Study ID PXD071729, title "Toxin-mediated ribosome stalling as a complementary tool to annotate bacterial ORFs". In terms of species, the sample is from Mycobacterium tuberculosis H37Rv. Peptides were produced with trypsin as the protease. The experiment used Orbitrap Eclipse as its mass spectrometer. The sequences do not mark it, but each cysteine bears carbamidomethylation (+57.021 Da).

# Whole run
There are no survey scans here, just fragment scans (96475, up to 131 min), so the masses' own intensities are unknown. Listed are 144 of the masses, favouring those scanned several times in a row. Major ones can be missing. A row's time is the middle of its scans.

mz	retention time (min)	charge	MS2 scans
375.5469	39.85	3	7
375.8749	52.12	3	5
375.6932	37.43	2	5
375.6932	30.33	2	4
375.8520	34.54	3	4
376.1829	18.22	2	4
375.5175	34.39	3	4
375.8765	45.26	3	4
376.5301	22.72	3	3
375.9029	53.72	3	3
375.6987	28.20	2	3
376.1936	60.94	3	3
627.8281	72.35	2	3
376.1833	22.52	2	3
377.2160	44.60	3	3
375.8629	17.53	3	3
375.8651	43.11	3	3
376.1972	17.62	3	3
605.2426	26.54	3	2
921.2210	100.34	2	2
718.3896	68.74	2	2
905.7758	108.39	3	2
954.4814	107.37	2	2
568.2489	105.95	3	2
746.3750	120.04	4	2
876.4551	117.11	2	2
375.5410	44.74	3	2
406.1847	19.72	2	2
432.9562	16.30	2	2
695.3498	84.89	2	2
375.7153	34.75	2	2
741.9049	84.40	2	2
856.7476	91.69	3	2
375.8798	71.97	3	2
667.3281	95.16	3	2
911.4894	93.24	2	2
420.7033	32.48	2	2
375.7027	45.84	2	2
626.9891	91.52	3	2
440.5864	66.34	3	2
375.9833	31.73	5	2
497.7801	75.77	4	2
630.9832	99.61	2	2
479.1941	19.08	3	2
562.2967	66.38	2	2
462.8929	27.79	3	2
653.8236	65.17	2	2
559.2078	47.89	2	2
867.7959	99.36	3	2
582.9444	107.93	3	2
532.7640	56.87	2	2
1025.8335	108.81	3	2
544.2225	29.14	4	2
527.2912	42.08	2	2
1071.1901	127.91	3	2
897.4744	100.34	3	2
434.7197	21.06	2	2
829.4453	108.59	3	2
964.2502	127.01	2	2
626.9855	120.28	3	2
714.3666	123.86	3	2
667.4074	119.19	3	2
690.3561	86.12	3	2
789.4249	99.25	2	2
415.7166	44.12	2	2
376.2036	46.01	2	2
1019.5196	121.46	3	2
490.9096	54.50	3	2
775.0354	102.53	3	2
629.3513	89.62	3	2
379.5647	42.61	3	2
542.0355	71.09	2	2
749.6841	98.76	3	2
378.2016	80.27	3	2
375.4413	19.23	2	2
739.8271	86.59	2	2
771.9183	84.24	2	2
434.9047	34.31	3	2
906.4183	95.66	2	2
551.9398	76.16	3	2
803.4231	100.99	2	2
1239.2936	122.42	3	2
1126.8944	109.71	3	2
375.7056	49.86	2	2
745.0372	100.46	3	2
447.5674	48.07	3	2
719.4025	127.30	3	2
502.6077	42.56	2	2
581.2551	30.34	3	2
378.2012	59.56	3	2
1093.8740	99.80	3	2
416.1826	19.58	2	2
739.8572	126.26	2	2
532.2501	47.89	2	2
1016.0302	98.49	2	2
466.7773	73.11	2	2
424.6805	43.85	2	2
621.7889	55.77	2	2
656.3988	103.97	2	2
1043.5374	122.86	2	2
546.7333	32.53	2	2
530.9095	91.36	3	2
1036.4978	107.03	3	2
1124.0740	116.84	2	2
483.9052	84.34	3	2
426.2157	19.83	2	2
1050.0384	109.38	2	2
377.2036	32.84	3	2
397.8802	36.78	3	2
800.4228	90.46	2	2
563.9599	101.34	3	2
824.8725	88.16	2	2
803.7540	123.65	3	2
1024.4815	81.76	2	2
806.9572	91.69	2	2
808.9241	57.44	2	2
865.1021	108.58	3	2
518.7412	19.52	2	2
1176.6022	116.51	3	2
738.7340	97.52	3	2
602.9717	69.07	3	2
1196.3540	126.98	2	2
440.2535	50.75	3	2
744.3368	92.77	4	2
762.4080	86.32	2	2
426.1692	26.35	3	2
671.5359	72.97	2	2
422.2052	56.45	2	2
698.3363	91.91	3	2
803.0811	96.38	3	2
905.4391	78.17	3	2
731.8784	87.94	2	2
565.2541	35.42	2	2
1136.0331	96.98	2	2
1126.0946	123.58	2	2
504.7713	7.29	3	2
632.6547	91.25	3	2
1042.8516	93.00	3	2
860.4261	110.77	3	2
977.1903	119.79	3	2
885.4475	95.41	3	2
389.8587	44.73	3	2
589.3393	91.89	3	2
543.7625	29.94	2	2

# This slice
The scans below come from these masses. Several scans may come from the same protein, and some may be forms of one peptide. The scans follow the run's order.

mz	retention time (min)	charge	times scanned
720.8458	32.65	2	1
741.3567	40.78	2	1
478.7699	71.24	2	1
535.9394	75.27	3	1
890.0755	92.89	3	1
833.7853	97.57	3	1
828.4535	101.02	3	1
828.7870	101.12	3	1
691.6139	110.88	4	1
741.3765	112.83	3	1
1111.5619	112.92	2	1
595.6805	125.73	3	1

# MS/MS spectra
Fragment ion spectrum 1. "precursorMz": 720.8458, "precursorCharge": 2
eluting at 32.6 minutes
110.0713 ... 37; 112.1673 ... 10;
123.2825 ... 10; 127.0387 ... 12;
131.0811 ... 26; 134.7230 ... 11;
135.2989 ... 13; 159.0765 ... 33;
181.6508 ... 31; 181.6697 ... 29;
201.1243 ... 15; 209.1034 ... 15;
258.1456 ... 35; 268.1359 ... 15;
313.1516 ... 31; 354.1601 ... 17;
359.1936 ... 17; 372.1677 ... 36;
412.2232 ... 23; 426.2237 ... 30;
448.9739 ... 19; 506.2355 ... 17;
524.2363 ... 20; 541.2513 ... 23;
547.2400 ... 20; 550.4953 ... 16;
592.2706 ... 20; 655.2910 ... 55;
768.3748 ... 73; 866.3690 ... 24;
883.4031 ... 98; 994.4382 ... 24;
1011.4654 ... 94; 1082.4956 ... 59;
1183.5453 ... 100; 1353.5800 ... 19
Fragment assignments:
- 426.2237: y3 +NHR
- 541.2513: y4 +D
- 655.2910: y5 +N
- 768.3748: y6 +I
- 883.4031: y7 +D
- 1011.4654: y8 +Q
- 506.2355: y8 2+
- 1082.4956: y9 +A
- 1183.5453: y10 +T
- 592.2706: y10 2+
- 159.0765: b2 +SA
- 258.1456: b3 +V
- 359.1936: b4 +T
- 866.3690: y7-NH3
- 994.4382: y8-NH3
- 412.2232: b5-H2O
- 131.0811: a2
- 201.1243: internal VT
- 110.0713: H immonium
Leading candidate: SAVTAQDINDNHR
Confidence in the match: 99%
Other contenders: none in contention
From: Glycerol-3-phosphate dehydrogenase [NAD(P)+] 1 (gpsA1, P9WN75)

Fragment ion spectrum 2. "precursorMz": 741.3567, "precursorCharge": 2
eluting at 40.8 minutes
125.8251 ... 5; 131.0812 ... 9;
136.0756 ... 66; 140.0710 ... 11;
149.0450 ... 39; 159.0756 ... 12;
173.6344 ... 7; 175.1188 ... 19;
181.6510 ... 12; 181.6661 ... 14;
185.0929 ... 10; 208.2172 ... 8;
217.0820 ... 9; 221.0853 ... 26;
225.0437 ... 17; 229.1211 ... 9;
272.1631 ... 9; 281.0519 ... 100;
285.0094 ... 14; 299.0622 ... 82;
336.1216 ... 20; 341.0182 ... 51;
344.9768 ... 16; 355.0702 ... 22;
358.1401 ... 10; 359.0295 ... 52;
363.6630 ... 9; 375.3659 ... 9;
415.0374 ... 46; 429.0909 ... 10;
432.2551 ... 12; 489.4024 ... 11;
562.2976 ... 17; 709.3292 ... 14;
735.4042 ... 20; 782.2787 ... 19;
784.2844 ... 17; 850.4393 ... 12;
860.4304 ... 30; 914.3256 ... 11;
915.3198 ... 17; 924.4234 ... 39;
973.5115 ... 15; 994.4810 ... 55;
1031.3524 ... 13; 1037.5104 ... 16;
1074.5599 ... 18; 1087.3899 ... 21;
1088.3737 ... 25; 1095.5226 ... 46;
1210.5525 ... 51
Fragment assignments:
- 175.1188: y1 +R
- 432.2551: y4 +ASV
- 735.4042: y7 +TTT
- 850.4393: y8 +D
- 994.4810: y10 +GS
- 1095.5226: y11 +T
- 1210.5525: y12 +D
- 159.0756: b2 +SA
- 272.1631: b3 +I
- 131.0812: a2
Leading candidate: SAIDTGSDTTTASVR
Confidence in the match: 99%
Other contenders: none in contention
From: ATP-dependent helicase DinG (dinG, P9WMR5)

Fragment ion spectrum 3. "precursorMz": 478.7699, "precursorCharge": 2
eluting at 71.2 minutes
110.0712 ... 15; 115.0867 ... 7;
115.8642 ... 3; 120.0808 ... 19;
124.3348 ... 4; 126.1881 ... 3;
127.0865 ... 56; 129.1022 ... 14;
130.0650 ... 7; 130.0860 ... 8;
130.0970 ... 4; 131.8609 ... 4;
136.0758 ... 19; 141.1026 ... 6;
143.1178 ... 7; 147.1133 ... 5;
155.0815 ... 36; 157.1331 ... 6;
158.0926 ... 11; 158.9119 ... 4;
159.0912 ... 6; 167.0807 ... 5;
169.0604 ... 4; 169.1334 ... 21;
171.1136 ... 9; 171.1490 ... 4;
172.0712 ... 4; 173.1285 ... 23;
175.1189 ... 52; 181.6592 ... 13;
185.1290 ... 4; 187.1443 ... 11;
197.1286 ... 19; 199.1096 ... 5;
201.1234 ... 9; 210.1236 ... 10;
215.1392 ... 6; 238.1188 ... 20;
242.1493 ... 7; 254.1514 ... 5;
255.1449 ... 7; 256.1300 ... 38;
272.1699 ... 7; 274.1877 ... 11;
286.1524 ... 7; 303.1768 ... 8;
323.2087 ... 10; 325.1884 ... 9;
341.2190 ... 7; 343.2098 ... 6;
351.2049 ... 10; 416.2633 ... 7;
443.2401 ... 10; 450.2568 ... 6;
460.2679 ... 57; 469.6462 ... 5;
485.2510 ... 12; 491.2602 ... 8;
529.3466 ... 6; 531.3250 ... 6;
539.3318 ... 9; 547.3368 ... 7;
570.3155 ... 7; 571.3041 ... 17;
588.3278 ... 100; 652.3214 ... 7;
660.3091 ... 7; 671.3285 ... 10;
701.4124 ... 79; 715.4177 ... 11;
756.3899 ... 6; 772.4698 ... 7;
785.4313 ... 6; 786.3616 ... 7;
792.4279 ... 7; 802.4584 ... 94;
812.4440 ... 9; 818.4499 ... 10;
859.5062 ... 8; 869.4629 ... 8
Fragment assignments:
- 175.1189: y1 +R
- 274.1877: y2 +V
- 460.2679: y3 +W
- 588.3278: y4 +Q
- 701.4124: y5 +L
- 351.2049: y5 2+
- 802.4584: y6 +T
- 450.2568: y7 2+ +P
- 155.0815: b2 +GP
- 256.1300: b3 +T
- 158.0926: y1-NH3
- 443.2401: y3-NH3
- 570.3155: y4-H2O
- 571.3041: y4-NH3
- 286.1524: y4-NH3 2+
- 785.4313: y6-NH3
- 238.1188: b3-H2O
- 127.0865: a2
- 171.1136: internal PT-CO
- 187.1443: internal TL-CO
- 197.1286: internal TL-H2O
- 199.1096: internal PT
- 215.1392: internal TL
- 242.1493: internal LQ
- 159.0912: W immonium
Leading candidate: GPTLQWVR
Confidence in the match: 99%
Other contenders: none in contention
From: Glycerol-3-phosphate dehydrogenase [NAD(P)+] 1 (gpsA1, P9WN75)

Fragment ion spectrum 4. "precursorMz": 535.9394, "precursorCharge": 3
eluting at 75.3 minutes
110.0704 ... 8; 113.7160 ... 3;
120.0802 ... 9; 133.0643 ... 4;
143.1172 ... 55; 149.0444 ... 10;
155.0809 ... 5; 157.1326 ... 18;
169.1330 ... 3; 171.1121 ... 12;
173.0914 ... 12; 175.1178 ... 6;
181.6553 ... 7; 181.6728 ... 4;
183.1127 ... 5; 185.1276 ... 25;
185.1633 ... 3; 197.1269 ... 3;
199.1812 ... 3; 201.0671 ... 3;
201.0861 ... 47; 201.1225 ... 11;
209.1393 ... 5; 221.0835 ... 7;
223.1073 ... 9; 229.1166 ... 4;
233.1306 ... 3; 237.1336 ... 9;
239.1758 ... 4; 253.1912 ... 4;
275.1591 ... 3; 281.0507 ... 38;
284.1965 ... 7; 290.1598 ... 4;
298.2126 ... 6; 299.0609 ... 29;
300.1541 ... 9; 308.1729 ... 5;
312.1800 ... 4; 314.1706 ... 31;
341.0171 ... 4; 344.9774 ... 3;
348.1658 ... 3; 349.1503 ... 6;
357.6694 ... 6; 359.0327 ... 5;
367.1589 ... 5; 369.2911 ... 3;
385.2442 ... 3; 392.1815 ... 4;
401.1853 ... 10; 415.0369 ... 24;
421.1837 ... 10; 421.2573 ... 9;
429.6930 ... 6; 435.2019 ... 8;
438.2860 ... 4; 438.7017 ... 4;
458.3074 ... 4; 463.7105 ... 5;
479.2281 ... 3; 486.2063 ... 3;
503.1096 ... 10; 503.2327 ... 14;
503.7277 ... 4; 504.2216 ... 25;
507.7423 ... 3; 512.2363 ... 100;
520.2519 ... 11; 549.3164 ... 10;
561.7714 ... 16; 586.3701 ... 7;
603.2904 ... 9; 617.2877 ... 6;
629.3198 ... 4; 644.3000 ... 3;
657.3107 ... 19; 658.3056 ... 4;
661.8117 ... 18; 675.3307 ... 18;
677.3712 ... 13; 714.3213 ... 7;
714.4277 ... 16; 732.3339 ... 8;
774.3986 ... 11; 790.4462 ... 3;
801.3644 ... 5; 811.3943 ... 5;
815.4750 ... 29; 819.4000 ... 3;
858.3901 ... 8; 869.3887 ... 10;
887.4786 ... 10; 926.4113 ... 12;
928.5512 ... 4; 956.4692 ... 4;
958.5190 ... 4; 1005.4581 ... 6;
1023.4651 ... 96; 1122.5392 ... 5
Fragment assignments:
- 223.1073: y2 +GF
- 367.1589: y4 +GS
- 504.2216: y5 +H
- 603.2904: y6 +V
- 732.3339: y7 +E
- 869.3887: y8 +H
- 435.2019: y8 2+
- 926.4113: y9 +G
- 463.7105: y9 2+
- 1023.4651: y10 +P
- 512.2363: y10 2+
- 1122.5392: y11 +V
- 561.7714: y11 2+
- 661.8117: y13 2+ +AE
- 171.1121: b2 +GL
- 284.1965: b3 +I
- 349.1503: y4-H2O
- 486.2063: y5-H2O
- 714.3213: y7-H2O
- 357.6694: y7-H2O 2+
- 1005.4581: y10-H2O
- 503.2327: y10-H2O 2+
- 617.2877: y12-H2O 2+
- 143.1172: a2
- 155.0809: internal PG
- 157.1326: internal IA-CO
- 169.1330: internal VP-CO
- 173.0914: internal AE-CO
- 185.1276: internal IA
- 197.1269: internal VP
- 201.0861: internal AE
- 201.1225: internal EV-CO
- 229.1166: internal EV
- 298.2126: internal LIA
- 300.1541: internal AEV
- 314.1706: internal IAE
- 421.1837: internal PGHE
- 520.2519: internal PGHEV
- 657.3107: internal PGHEVH
- 110.0704: H immonium
- 120.0802: F immonium
Leading candidate: GLIAEVPGHEVHGSGF
Confidence in the match: 99%
Other contenders: none in contention
From: Glycerol-3-phosphate dehydrogenase [NAD(P)+] 1 (gpsA1, P9WN75)
Likely interfering peptide: HVALQQLTGAQAVIR [z=3] - y1 175.1178, b2 237.1336, b3 308.1729, b4 421.2573, y4 458.3074, b5 549.3164, y5 586.3701, b6 677.3712, y7 714.4277, y8 815.4750

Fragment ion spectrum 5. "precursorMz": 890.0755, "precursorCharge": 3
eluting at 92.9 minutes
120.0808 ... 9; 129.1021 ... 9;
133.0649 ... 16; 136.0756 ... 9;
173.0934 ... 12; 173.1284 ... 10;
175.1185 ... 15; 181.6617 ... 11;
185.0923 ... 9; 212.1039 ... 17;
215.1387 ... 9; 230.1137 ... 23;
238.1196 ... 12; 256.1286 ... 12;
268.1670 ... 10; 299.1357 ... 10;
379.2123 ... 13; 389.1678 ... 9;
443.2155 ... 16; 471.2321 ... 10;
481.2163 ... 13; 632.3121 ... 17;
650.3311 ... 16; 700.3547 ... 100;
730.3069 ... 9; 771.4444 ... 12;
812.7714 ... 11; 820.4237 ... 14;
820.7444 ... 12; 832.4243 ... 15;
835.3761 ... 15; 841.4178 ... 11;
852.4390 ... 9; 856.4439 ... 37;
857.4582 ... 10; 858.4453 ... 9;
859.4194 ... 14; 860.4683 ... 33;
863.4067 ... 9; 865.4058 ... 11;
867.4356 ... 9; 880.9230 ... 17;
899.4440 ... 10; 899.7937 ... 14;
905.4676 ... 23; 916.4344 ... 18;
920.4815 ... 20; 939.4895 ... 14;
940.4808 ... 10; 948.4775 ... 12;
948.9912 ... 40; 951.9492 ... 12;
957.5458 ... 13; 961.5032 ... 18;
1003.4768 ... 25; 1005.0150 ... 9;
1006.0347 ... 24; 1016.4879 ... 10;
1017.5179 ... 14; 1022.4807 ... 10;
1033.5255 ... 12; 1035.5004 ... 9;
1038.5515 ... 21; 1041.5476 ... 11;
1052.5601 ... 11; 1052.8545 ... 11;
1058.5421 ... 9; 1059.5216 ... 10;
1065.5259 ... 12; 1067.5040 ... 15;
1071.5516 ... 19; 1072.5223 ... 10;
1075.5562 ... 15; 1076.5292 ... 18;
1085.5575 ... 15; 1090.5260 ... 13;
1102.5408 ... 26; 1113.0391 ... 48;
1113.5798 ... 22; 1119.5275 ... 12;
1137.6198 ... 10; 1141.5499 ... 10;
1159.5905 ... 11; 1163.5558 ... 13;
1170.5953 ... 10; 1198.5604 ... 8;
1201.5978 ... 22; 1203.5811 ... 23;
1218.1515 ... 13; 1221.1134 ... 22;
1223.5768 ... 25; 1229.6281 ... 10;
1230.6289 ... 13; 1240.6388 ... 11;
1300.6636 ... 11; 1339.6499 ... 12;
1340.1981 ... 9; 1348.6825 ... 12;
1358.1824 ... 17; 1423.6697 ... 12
Fragment assignments:
- 175.1185: y1 +R
- 379.2123: y3 +GF
- 700.3547: y6 +PSH
- 856.4439: y8 +GV
- 1003.4768: y9 +M(ox)
- 1102.5408: y10 +V
- 1201.5978: y11 +V
- 1300.6636: y12 +V
- 880.9230: y16 2+
- 916.4344: y17 2+ +A
- 951.9492: y18 2+ +A
- 1016.4879: y19 2+ +E
- 173.0934: b2 +AT
- 389.1678: b4 +TD
- 1038.5515: y10-CH4SO
- 1137.6198: y11-CH4SO
- 256.1286: b3-H2O
- 120.0808: F immonium
Leading candidate: ATTDFTEAANCADVVVM(ox)GVPSHGFR
Confidence in the match: 99%
Other contenders: none in contention
From: Glycerol-3-phosphate dehydrogenase [NAD(P)+] 1 (gpsA1, P9WN75)

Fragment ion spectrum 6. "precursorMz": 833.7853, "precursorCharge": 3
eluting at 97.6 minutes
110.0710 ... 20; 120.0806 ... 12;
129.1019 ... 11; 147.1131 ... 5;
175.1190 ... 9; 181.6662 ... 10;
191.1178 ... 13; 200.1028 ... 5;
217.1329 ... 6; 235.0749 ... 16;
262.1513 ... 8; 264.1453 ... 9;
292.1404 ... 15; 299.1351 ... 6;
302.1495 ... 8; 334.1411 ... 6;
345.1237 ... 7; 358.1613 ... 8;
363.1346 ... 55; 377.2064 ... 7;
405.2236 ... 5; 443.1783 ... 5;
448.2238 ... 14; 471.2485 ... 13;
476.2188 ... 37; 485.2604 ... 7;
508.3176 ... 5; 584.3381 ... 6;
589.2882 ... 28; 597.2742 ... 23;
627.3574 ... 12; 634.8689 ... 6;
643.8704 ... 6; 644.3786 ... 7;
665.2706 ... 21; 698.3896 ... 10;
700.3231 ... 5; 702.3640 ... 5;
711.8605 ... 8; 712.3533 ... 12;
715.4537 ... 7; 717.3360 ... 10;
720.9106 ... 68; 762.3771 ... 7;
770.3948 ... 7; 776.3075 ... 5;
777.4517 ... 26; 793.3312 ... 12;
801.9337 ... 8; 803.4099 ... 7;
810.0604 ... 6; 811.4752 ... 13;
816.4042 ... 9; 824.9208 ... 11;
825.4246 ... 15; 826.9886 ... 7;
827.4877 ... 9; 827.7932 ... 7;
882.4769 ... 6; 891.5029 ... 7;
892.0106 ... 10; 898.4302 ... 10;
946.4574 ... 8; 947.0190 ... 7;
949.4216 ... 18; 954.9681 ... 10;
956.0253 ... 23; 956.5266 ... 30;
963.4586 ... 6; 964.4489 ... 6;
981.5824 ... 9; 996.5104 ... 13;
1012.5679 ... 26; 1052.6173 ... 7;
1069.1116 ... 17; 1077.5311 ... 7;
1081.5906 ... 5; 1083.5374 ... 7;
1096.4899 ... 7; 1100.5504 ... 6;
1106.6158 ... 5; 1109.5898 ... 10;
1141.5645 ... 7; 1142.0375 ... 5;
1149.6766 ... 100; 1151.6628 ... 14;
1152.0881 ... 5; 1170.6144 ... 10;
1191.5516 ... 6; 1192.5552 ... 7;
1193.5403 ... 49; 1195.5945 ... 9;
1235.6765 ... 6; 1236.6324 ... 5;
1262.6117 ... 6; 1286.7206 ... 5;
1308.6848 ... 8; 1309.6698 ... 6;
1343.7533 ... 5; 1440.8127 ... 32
Fragment assignments:
- 175.1190: y1 +R
- 627.3574: y6
- 698.3896: y7 +A
- 811.4752: y8 +L
- 981.5824: y10 +GI
- 1052.6173: y11 +A
- 1149.6766: y12 +P
- 1286.7206: y13 +H
- 643.8704: y13 2+
- 1343.7533: y14 +G
- 1440.8127: y15 +P
- 720.9106: y15 2+
- 777.4517: y16 2+ +L
- 826.9886: y17 2+ +V
- 891.5029: y18 2+ +E
- 956.0253: y19 2+ +E
- 1012.5679: y20 2+ +I
- 1069.1116: y21 2+ +I
- 235.0749: b2 +M(ox)S
- 363.1346: b3 +Q
- 476.2188: b4 +I
- 946.4574: b8
- 947.0190: y19-H2O 2+
- 299.1351: b3-CH4SO
- 345.1237: b3-H2O
- 700.3231: b6-H2O
- 1195.5945: b11-H2O
- 448.2238: a4
- 827.7932: prec-H2O 3+
- 292.1404: internal PGH
- 358.1613: internal EEV
- 405.2236: internal LPGH
- 471.2485: internal IEEV
- 485.2604: internal IIEE
- 110.0710: H immonium
- 827.4877: y17 2+ isotope
- 892.0106: y18 2+ isotope
- 956.5266: y19 2+ isotope
Leading candidate: M(ox)SQIIEEVLPGHPAGILAGPNIAR
Confidence in the match: 99%
Other contenders: none in contention
From: Glycerol-3-phosphate dehydrogenase [NAD(P)+] 1 (gpsA1, P9WN75)
Likely interfering peptide: AQPPSLLTTDNGLPFGVQGACDSR [z=3] - b2 200.1028, y2 262.1513, y6 665.2706, y7 793.3312, y9 949.4216, y10 1096.4899, y11 1193.5403, b13 1308.6848

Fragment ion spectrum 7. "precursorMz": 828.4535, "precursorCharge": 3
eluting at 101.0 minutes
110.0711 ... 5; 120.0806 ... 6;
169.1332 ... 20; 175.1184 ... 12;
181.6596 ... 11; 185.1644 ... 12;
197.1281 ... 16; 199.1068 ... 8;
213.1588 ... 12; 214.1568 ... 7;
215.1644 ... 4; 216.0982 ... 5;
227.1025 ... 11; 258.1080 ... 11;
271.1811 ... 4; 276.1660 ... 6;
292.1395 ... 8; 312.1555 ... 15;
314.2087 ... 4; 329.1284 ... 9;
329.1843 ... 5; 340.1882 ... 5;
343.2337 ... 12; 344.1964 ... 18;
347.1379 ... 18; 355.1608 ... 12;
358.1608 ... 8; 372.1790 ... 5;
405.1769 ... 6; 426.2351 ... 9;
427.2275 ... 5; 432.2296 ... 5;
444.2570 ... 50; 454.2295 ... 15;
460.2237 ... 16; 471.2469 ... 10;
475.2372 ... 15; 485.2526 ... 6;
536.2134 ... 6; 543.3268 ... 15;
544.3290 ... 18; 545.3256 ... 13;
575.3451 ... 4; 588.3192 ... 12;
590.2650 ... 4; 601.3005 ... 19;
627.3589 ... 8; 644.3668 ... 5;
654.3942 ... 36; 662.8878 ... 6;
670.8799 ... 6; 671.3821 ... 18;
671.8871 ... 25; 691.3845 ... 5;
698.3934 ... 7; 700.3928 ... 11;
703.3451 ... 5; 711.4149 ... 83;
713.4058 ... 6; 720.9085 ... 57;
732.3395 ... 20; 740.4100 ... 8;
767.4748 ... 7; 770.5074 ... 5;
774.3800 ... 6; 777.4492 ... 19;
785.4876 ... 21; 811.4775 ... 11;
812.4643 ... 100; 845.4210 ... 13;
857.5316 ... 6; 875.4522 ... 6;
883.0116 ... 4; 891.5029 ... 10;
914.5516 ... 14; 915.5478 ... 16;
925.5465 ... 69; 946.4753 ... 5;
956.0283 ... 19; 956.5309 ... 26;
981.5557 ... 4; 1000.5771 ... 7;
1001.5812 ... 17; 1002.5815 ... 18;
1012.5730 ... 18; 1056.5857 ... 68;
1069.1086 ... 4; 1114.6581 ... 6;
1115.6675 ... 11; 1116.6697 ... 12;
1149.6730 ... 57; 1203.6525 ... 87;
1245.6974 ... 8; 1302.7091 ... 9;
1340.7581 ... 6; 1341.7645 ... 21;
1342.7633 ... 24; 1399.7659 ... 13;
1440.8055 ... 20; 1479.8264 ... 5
Against scan 6, the neutral mass is about 16.00 Da lighter. Shared peaks include that scan's y12, y15, y15 2+, y16 2+, y18 2+, y19 2+, y20 2+ and y21 2+. Moved by the same mass: that scan's b3 to 347.1379, b4 to 460.2237.
Fragment assignments:
- 175.1184: y1 +R
- 627.3589: y6
- 698.3934: y7 +A
- 811.4775: y8 +L
- 1149.6730: y12
- 575.3451: y12 2+
- 1440.8055: y15 +PGH
- 720.9085: y15 2+
- 777.4492: y16 2+ +L
- 891.5029: y18 2+ +EV
- 956.0283: y19 2+ +E
- 1012.5730: y20 2+ +I
- 1069.1086: y21 2+ +I
- 347.1379: b3 +MSQ
- 460.2237: b4 +I
- 329.1284: b3-H2O
- 432.2296: a4
- 110.0711: H immonium
- 956.5309: y19 2+ isotope
Leading candidate: MSQIIEEVLPGHPAGILAGPNIAR
Confidence in the match: 90%
Other contenders: none in contention
From: Glycerol-3-phosphate dehydrogenase [NAD(P)+] 1 (gpsA1, P9WN75)
Likely interfering peptide: AADPVFMLTGPIPATR [z=2] - b3 258.1080, y2 276.1660, b4 355.1608, y4 444.2570, b5 454.2295, b6 601.3005, y6 654.3942, y7 711.4149, b7 732.3395, y8 812.4643, b8 845.4210, y9 925.5465, b9 946.4753, y10 1056.5857, y11 1203.6525

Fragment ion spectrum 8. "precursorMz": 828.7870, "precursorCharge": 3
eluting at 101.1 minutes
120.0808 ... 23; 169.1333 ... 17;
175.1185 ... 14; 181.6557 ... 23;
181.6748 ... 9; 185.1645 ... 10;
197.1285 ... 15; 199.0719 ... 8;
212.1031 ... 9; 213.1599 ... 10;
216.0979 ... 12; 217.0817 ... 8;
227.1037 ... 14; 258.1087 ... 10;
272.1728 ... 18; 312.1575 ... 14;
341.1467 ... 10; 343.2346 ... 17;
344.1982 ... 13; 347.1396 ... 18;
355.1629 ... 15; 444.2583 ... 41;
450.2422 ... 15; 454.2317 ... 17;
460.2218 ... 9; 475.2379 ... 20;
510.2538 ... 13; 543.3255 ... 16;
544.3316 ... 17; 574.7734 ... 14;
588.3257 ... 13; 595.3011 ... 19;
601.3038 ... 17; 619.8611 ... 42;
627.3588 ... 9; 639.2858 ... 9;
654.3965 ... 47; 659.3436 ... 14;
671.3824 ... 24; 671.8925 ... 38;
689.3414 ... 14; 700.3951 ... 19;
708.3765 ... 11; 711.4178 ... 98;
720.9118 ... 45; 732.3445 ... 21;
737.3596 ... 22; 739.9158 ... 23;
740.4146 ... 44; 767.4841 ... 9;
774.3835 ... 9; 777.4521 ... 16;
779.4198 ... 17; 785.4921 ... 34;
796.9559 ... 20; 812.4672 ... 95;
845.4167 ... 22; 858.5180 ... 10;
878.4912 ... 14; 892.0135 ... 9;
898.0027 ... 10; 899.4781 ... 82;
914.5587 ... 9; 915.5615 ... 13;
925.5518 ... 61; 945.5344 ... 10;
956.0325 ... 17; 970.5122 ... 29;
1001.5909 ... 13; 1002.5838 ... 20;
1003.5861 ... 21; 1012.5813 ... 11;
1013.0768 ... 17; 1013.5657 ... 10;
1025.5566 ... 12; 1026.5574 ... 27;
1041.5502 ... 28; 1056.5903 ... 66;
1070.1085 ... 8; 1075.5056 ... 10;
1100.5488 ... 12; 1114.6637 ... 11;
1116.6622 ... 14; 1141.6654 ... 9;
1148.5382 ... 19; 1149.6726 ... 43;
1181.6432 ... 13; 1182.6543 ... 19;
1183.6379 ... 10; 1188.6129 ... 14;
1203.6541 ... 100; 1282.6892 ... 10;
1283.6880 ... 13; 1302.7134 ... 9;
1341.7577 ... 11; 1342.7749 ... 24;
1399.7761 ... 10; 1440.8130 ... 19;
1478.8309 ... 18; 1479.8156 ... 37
Fragment assignments:
- 175.1185: y1 +R
- 627.3588: y6
- 1149.6726: y12
- 1440.8130: y15 +PGH
- 720.9118: y15 2+
- 777.4521: y16 2+ +L
- 956.0325: y19 2+ +EEV
- 1012.5813: y20 2+ +I
- 347.1396: b3 +MSQ
- 460.2218: b4 +I
- 1013.0768: y20 2+ isotope
Leading candidate: MSQIIEEVLPGHPAGILAGPNIAR via the M+1 peak
Confidence in the match: 75%
Other contenders: none in contention
From: Glycerol-3-phosphate dehydrogenase [NAD(P)+] 1 (gpsA1, P9WN75), if the peptide is right

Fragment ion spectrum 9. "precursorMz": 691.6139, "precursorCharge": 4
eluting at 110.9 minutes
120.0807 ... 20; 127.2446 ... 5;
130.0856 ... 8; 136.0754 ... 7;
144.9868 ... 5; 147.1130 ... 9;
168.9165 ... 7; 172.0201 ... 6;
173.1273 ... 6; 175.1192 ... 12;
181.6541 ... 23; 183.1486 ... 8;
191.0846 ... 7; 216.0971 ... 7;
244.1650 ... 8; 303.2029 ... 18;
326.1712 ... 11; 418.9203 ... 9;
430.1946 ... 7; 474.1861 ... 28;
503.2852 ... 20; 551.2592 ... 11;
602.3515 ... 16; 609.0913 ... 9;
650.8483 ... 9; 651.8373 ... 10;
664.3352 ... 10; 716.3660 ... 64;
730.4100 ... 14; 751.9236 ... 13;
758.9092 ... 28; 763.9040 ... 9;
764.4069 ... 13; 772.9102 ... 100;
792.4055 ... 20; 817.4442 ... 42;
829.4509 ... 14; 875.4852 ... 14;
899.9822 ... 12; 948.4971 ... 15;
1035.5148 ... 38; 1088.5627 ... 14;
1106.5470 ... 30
Fragment assignments:
- 147.1130: y1 +K
- 303.2029: y3 +GV
- 503.2852: y5 +AE
- 602.3515: y6 +V
- 730.4100: y7 +Q
- 817.4442: y8 +S
- 1035.5148: y10 +SM
- 1106.5470: y11 +A
- 551.2592: b5
- 664.3352: b6 +L
- 792.4055: b8 +GA
- 651.8373: b13 2+
- 716.3660: b14 2+ +E
- 772.9102: b15 2+ +I
- 829.4509: b16 2+ +I
- 130.0856: y1-NH3
- 763.9040: b15-H2O 2+
- 899.9822: b18-NH3 2+
- 764.4069: a8
- 216.0971: internal SQ
- 326.1712: internal PID
Leading candidate: HVGEQLGAGKPIDEIIASMSQVAEGVK
Confidence in the match: 99%
Other contenders: none in contention
From: Glycerol-3-phosphate dehydrogenase [NAD(P)+] 1 (gpsA1, P9WN75)

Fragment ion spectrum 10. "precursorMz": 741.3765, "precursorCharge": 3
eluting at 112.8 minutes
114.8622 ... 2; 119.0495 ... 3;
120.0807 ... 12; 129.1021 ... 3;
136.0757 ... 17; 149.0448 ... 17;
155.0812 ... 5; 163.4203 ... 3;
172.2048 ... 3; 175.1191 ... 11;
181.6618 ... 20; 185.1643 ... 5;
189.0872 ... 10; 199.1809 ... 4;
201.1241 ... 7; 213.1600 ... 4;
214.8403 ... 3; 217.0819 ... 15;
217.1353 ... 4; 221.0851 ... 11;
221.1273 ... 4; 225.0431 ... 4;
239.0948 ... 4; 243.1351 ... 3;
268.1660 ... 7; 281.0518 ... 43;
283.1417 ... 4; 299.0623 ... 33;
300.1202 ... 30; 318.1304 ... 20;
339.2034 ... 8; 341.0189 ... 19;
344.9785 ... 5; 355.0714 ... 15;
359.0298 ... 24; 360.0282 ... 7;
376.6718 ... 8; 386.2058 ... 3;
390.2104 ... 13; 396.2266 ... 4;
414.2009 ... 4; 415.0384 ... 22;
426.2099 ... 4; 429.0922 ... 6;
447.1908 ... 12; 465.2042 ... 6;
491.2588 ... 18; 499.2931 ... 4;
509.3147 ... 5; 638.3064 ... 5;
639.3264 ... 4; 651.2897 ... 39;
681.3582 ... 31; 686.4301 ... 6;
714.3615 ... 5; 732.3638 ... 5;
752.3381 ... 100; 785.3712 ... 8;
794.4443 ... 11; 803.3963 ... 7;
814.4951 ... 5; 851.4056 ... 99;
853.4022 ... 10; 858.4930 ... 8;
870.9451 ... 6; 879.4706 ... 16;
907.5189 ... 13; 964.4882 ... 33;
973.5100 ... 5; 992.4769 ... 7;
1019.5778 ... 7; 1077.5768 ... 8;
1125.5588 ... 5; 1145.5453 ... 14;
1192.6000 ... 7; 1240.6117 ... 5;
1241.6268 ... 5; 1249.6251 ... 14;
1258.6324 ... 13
Fragment assignments:
- 175.1191: y1 +R
- 390.2104: y3 +SQ
- 491.2588: y4 +T
- 651.2897: y5 +C
- 752.3381: y6 +T
- 376.6718: y6 2+
- 851.4056: y7 +V
- 426.2099: y7 2+
- 964.4882: y8 +I
- 1077.5768: y9 +L
- 1192.6000: y10 +D
- 1249.6251: y11 +G
- 879.4706: y17 2+
- 217.0819: b2 +SE
- 318.1304: b3 +T
- 465.2042: b4 +F
- 732.3638: b7 +PGL
- 803.3963: b8 +A
- 973.5100: b10 +GL
- 1145.5453: b12 +GD
- 1258.6324: b13 +L
- 870.9451: y17-NH3 2+
- 300.1202: b3-H2O
- 447.1908: b4-H2O
- 1240.6117: b13-H2O
- 189.0872: a2
- 155.0812: internal PG
- 185.1643: internal IV-CO
- 201.1241: internal VT
- 213.1600: internal IV
- 268.1660: internal PGL
- 339.2034: internal PGLA
- 396.2266: internal PGLAG
- 120.0807: F immonium
Leading candidate: SETFPGLAGLGDLIVTCTSQR
Confidence in the match: 99%
Other contenders: none in contention
From: Glycerol-3-phosphate dehydrogenase [NAD(P)+] 1 (gpsA1, P9WN75)

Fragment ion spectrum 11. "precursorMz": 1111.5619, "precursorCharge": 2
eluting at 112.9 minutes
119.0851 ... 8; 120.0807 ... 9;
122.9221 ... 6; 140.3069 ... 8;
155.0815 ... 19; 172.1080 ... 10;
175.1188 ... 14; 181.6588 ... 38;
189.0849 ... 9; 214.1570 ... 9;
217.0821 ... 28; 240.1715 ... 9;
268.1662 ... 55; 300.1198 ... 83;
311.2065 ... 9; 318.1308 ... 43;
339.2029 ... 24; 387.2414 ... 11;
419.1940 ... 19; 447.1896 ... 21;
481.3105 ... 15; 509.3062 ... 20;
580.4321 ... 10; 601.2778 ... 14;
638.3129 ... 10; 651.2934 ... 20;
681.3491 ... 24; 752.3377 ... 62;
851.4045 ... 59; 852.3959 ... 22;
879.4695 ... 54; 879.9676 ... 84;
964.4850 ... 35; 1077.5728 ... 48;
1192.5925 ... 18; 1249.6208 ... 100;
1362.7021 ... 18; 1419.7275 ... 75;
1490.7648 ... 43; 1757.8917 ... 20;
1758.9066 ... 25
Same neutral mass as scan 10, in a different charge state and at about the same time. The peaks in common include scan 10's y5, y6, y7, y8, y9, y10, y11 and y17 2+.
Fragment assignments:
- 175.1188: y1 +R
- 651.2934: y5
- 752.3377: y6 +T
- 851.4045: y7 +V
- 964.4850: y8 +I
- 1077.5728: y9 +L
- 1192.5925: y10 +D
- 1249.6208: y11 +G
- 1362.7021: y12 +L
- 1419.7275: y13 +G
- 1490.7648: y14 +A
- 879.4695: y17 2+ +PGL
- 217.0821: b2 +SE
- 318.1308: b3 +T
- 300.1198: b3-H2O
- 447.1896: b4-H2O
- 189.0849: a2
- 155.0815: internal PG
- 268.1662: internal PGL
- 339.2029: internal PGLA
- 509.3062: internal PGLAGL
- 120.0807: F immonium
- 879.9676: y17 2+ isotope
Leading candidate: SETFPGLAGLGDLIVTCTSQR
Confidence in the match: 99%
Other contenders: none in contention
From: Glycerol-3-phosphate dehydrogenase [NAD(P)+] 1 (gpsA1, P9WN75)

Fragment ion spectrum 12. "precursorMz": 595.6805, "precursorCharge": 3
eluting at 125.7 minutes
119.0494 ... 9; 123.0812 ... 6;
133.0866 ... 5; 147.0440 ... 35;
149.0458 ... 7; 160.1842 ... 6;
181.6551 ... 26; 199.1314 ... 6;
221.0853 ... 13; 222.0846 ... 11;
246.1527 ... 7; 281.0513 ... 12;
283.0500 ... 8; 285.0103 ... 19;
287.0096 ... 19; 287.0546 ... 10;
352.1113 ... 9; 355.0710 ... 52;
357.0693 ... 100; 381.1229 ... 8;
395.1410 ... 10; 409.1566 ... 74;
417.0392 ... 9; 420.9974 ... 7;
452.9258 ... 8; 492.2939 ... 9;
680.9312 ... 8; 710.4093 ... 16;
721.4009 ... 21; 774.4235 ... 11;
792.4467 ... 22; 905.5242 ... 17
Fragment assignments:
- 246.1527: y2 +AR
- 492.2939: y4 +VF
- 721.4009: y6 +TQ
- 792.4467: y7 +A
- 905.5242: y8 +L
- 774.4235: y7-H2O
Leading candidate: VAPLSVAELLATQVFAR
Confidence in the match: 90%
Other contenders: none in contention
From: ATP-dependent helicase DinG (dinG, P9WMR5)

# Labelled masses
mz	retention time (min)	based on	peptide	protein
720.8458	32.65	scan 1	SAVTAQDINDNHR	gpsA1
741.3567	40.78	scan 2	SAIDTGSDTTTASVR	dinG
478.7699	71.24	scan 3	GPTLQWVR	gpsA1
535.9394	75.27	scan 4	GLIAEVPGHEVHGSGF	gpsA1
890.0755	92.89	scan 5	ATTDFTEAANCADVVVM(ox)GVPSHGFR	gpsA1
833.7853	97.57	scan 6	M(ox)SQIIEEVLPGHPAGILAGPNIAR	gpsA1
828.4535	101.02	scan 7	MSQIIEEVLPGHPAGILAGPNIAR	gpsA1
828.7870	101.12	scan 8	MSQIIEEVLPGHPAGILAGPNIAR via the M+1 peak (uncertain)	gpsA1, if the peptide is right
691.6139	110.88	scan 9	HVGEQLGAGKPIDEIIASMSQVAEGVK	gpsA1
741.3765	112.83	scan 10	SETFPGLAGLGDLIVTCTSQR	gpsA1
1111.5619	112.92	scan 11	SETFPGLAGLGDLIVTCTSQR	gpsA1
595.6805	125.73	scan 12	VAPLSVAELLATQVFAR	dinG

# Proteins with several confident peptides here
- Scans 1, 3, 4, 5, 6, 7, 9, 10 and 11: 7 peptides of Glycerol-3-phosphate dehydrogenase [NAD(P)+] 1 (gpsA1, P9WN75). These scans cover residues 30-50, 67-91, 122-145, 237-257, 262-288 and 326-341 of its 341 residues. Scan 8 may belong here too.
- Scans 2 and 12: 2 peptides of ATP-dependent helicase DinG (dinG, P9WMR5). These scans cover residues 329-343 and 392-408 of its 664 residues.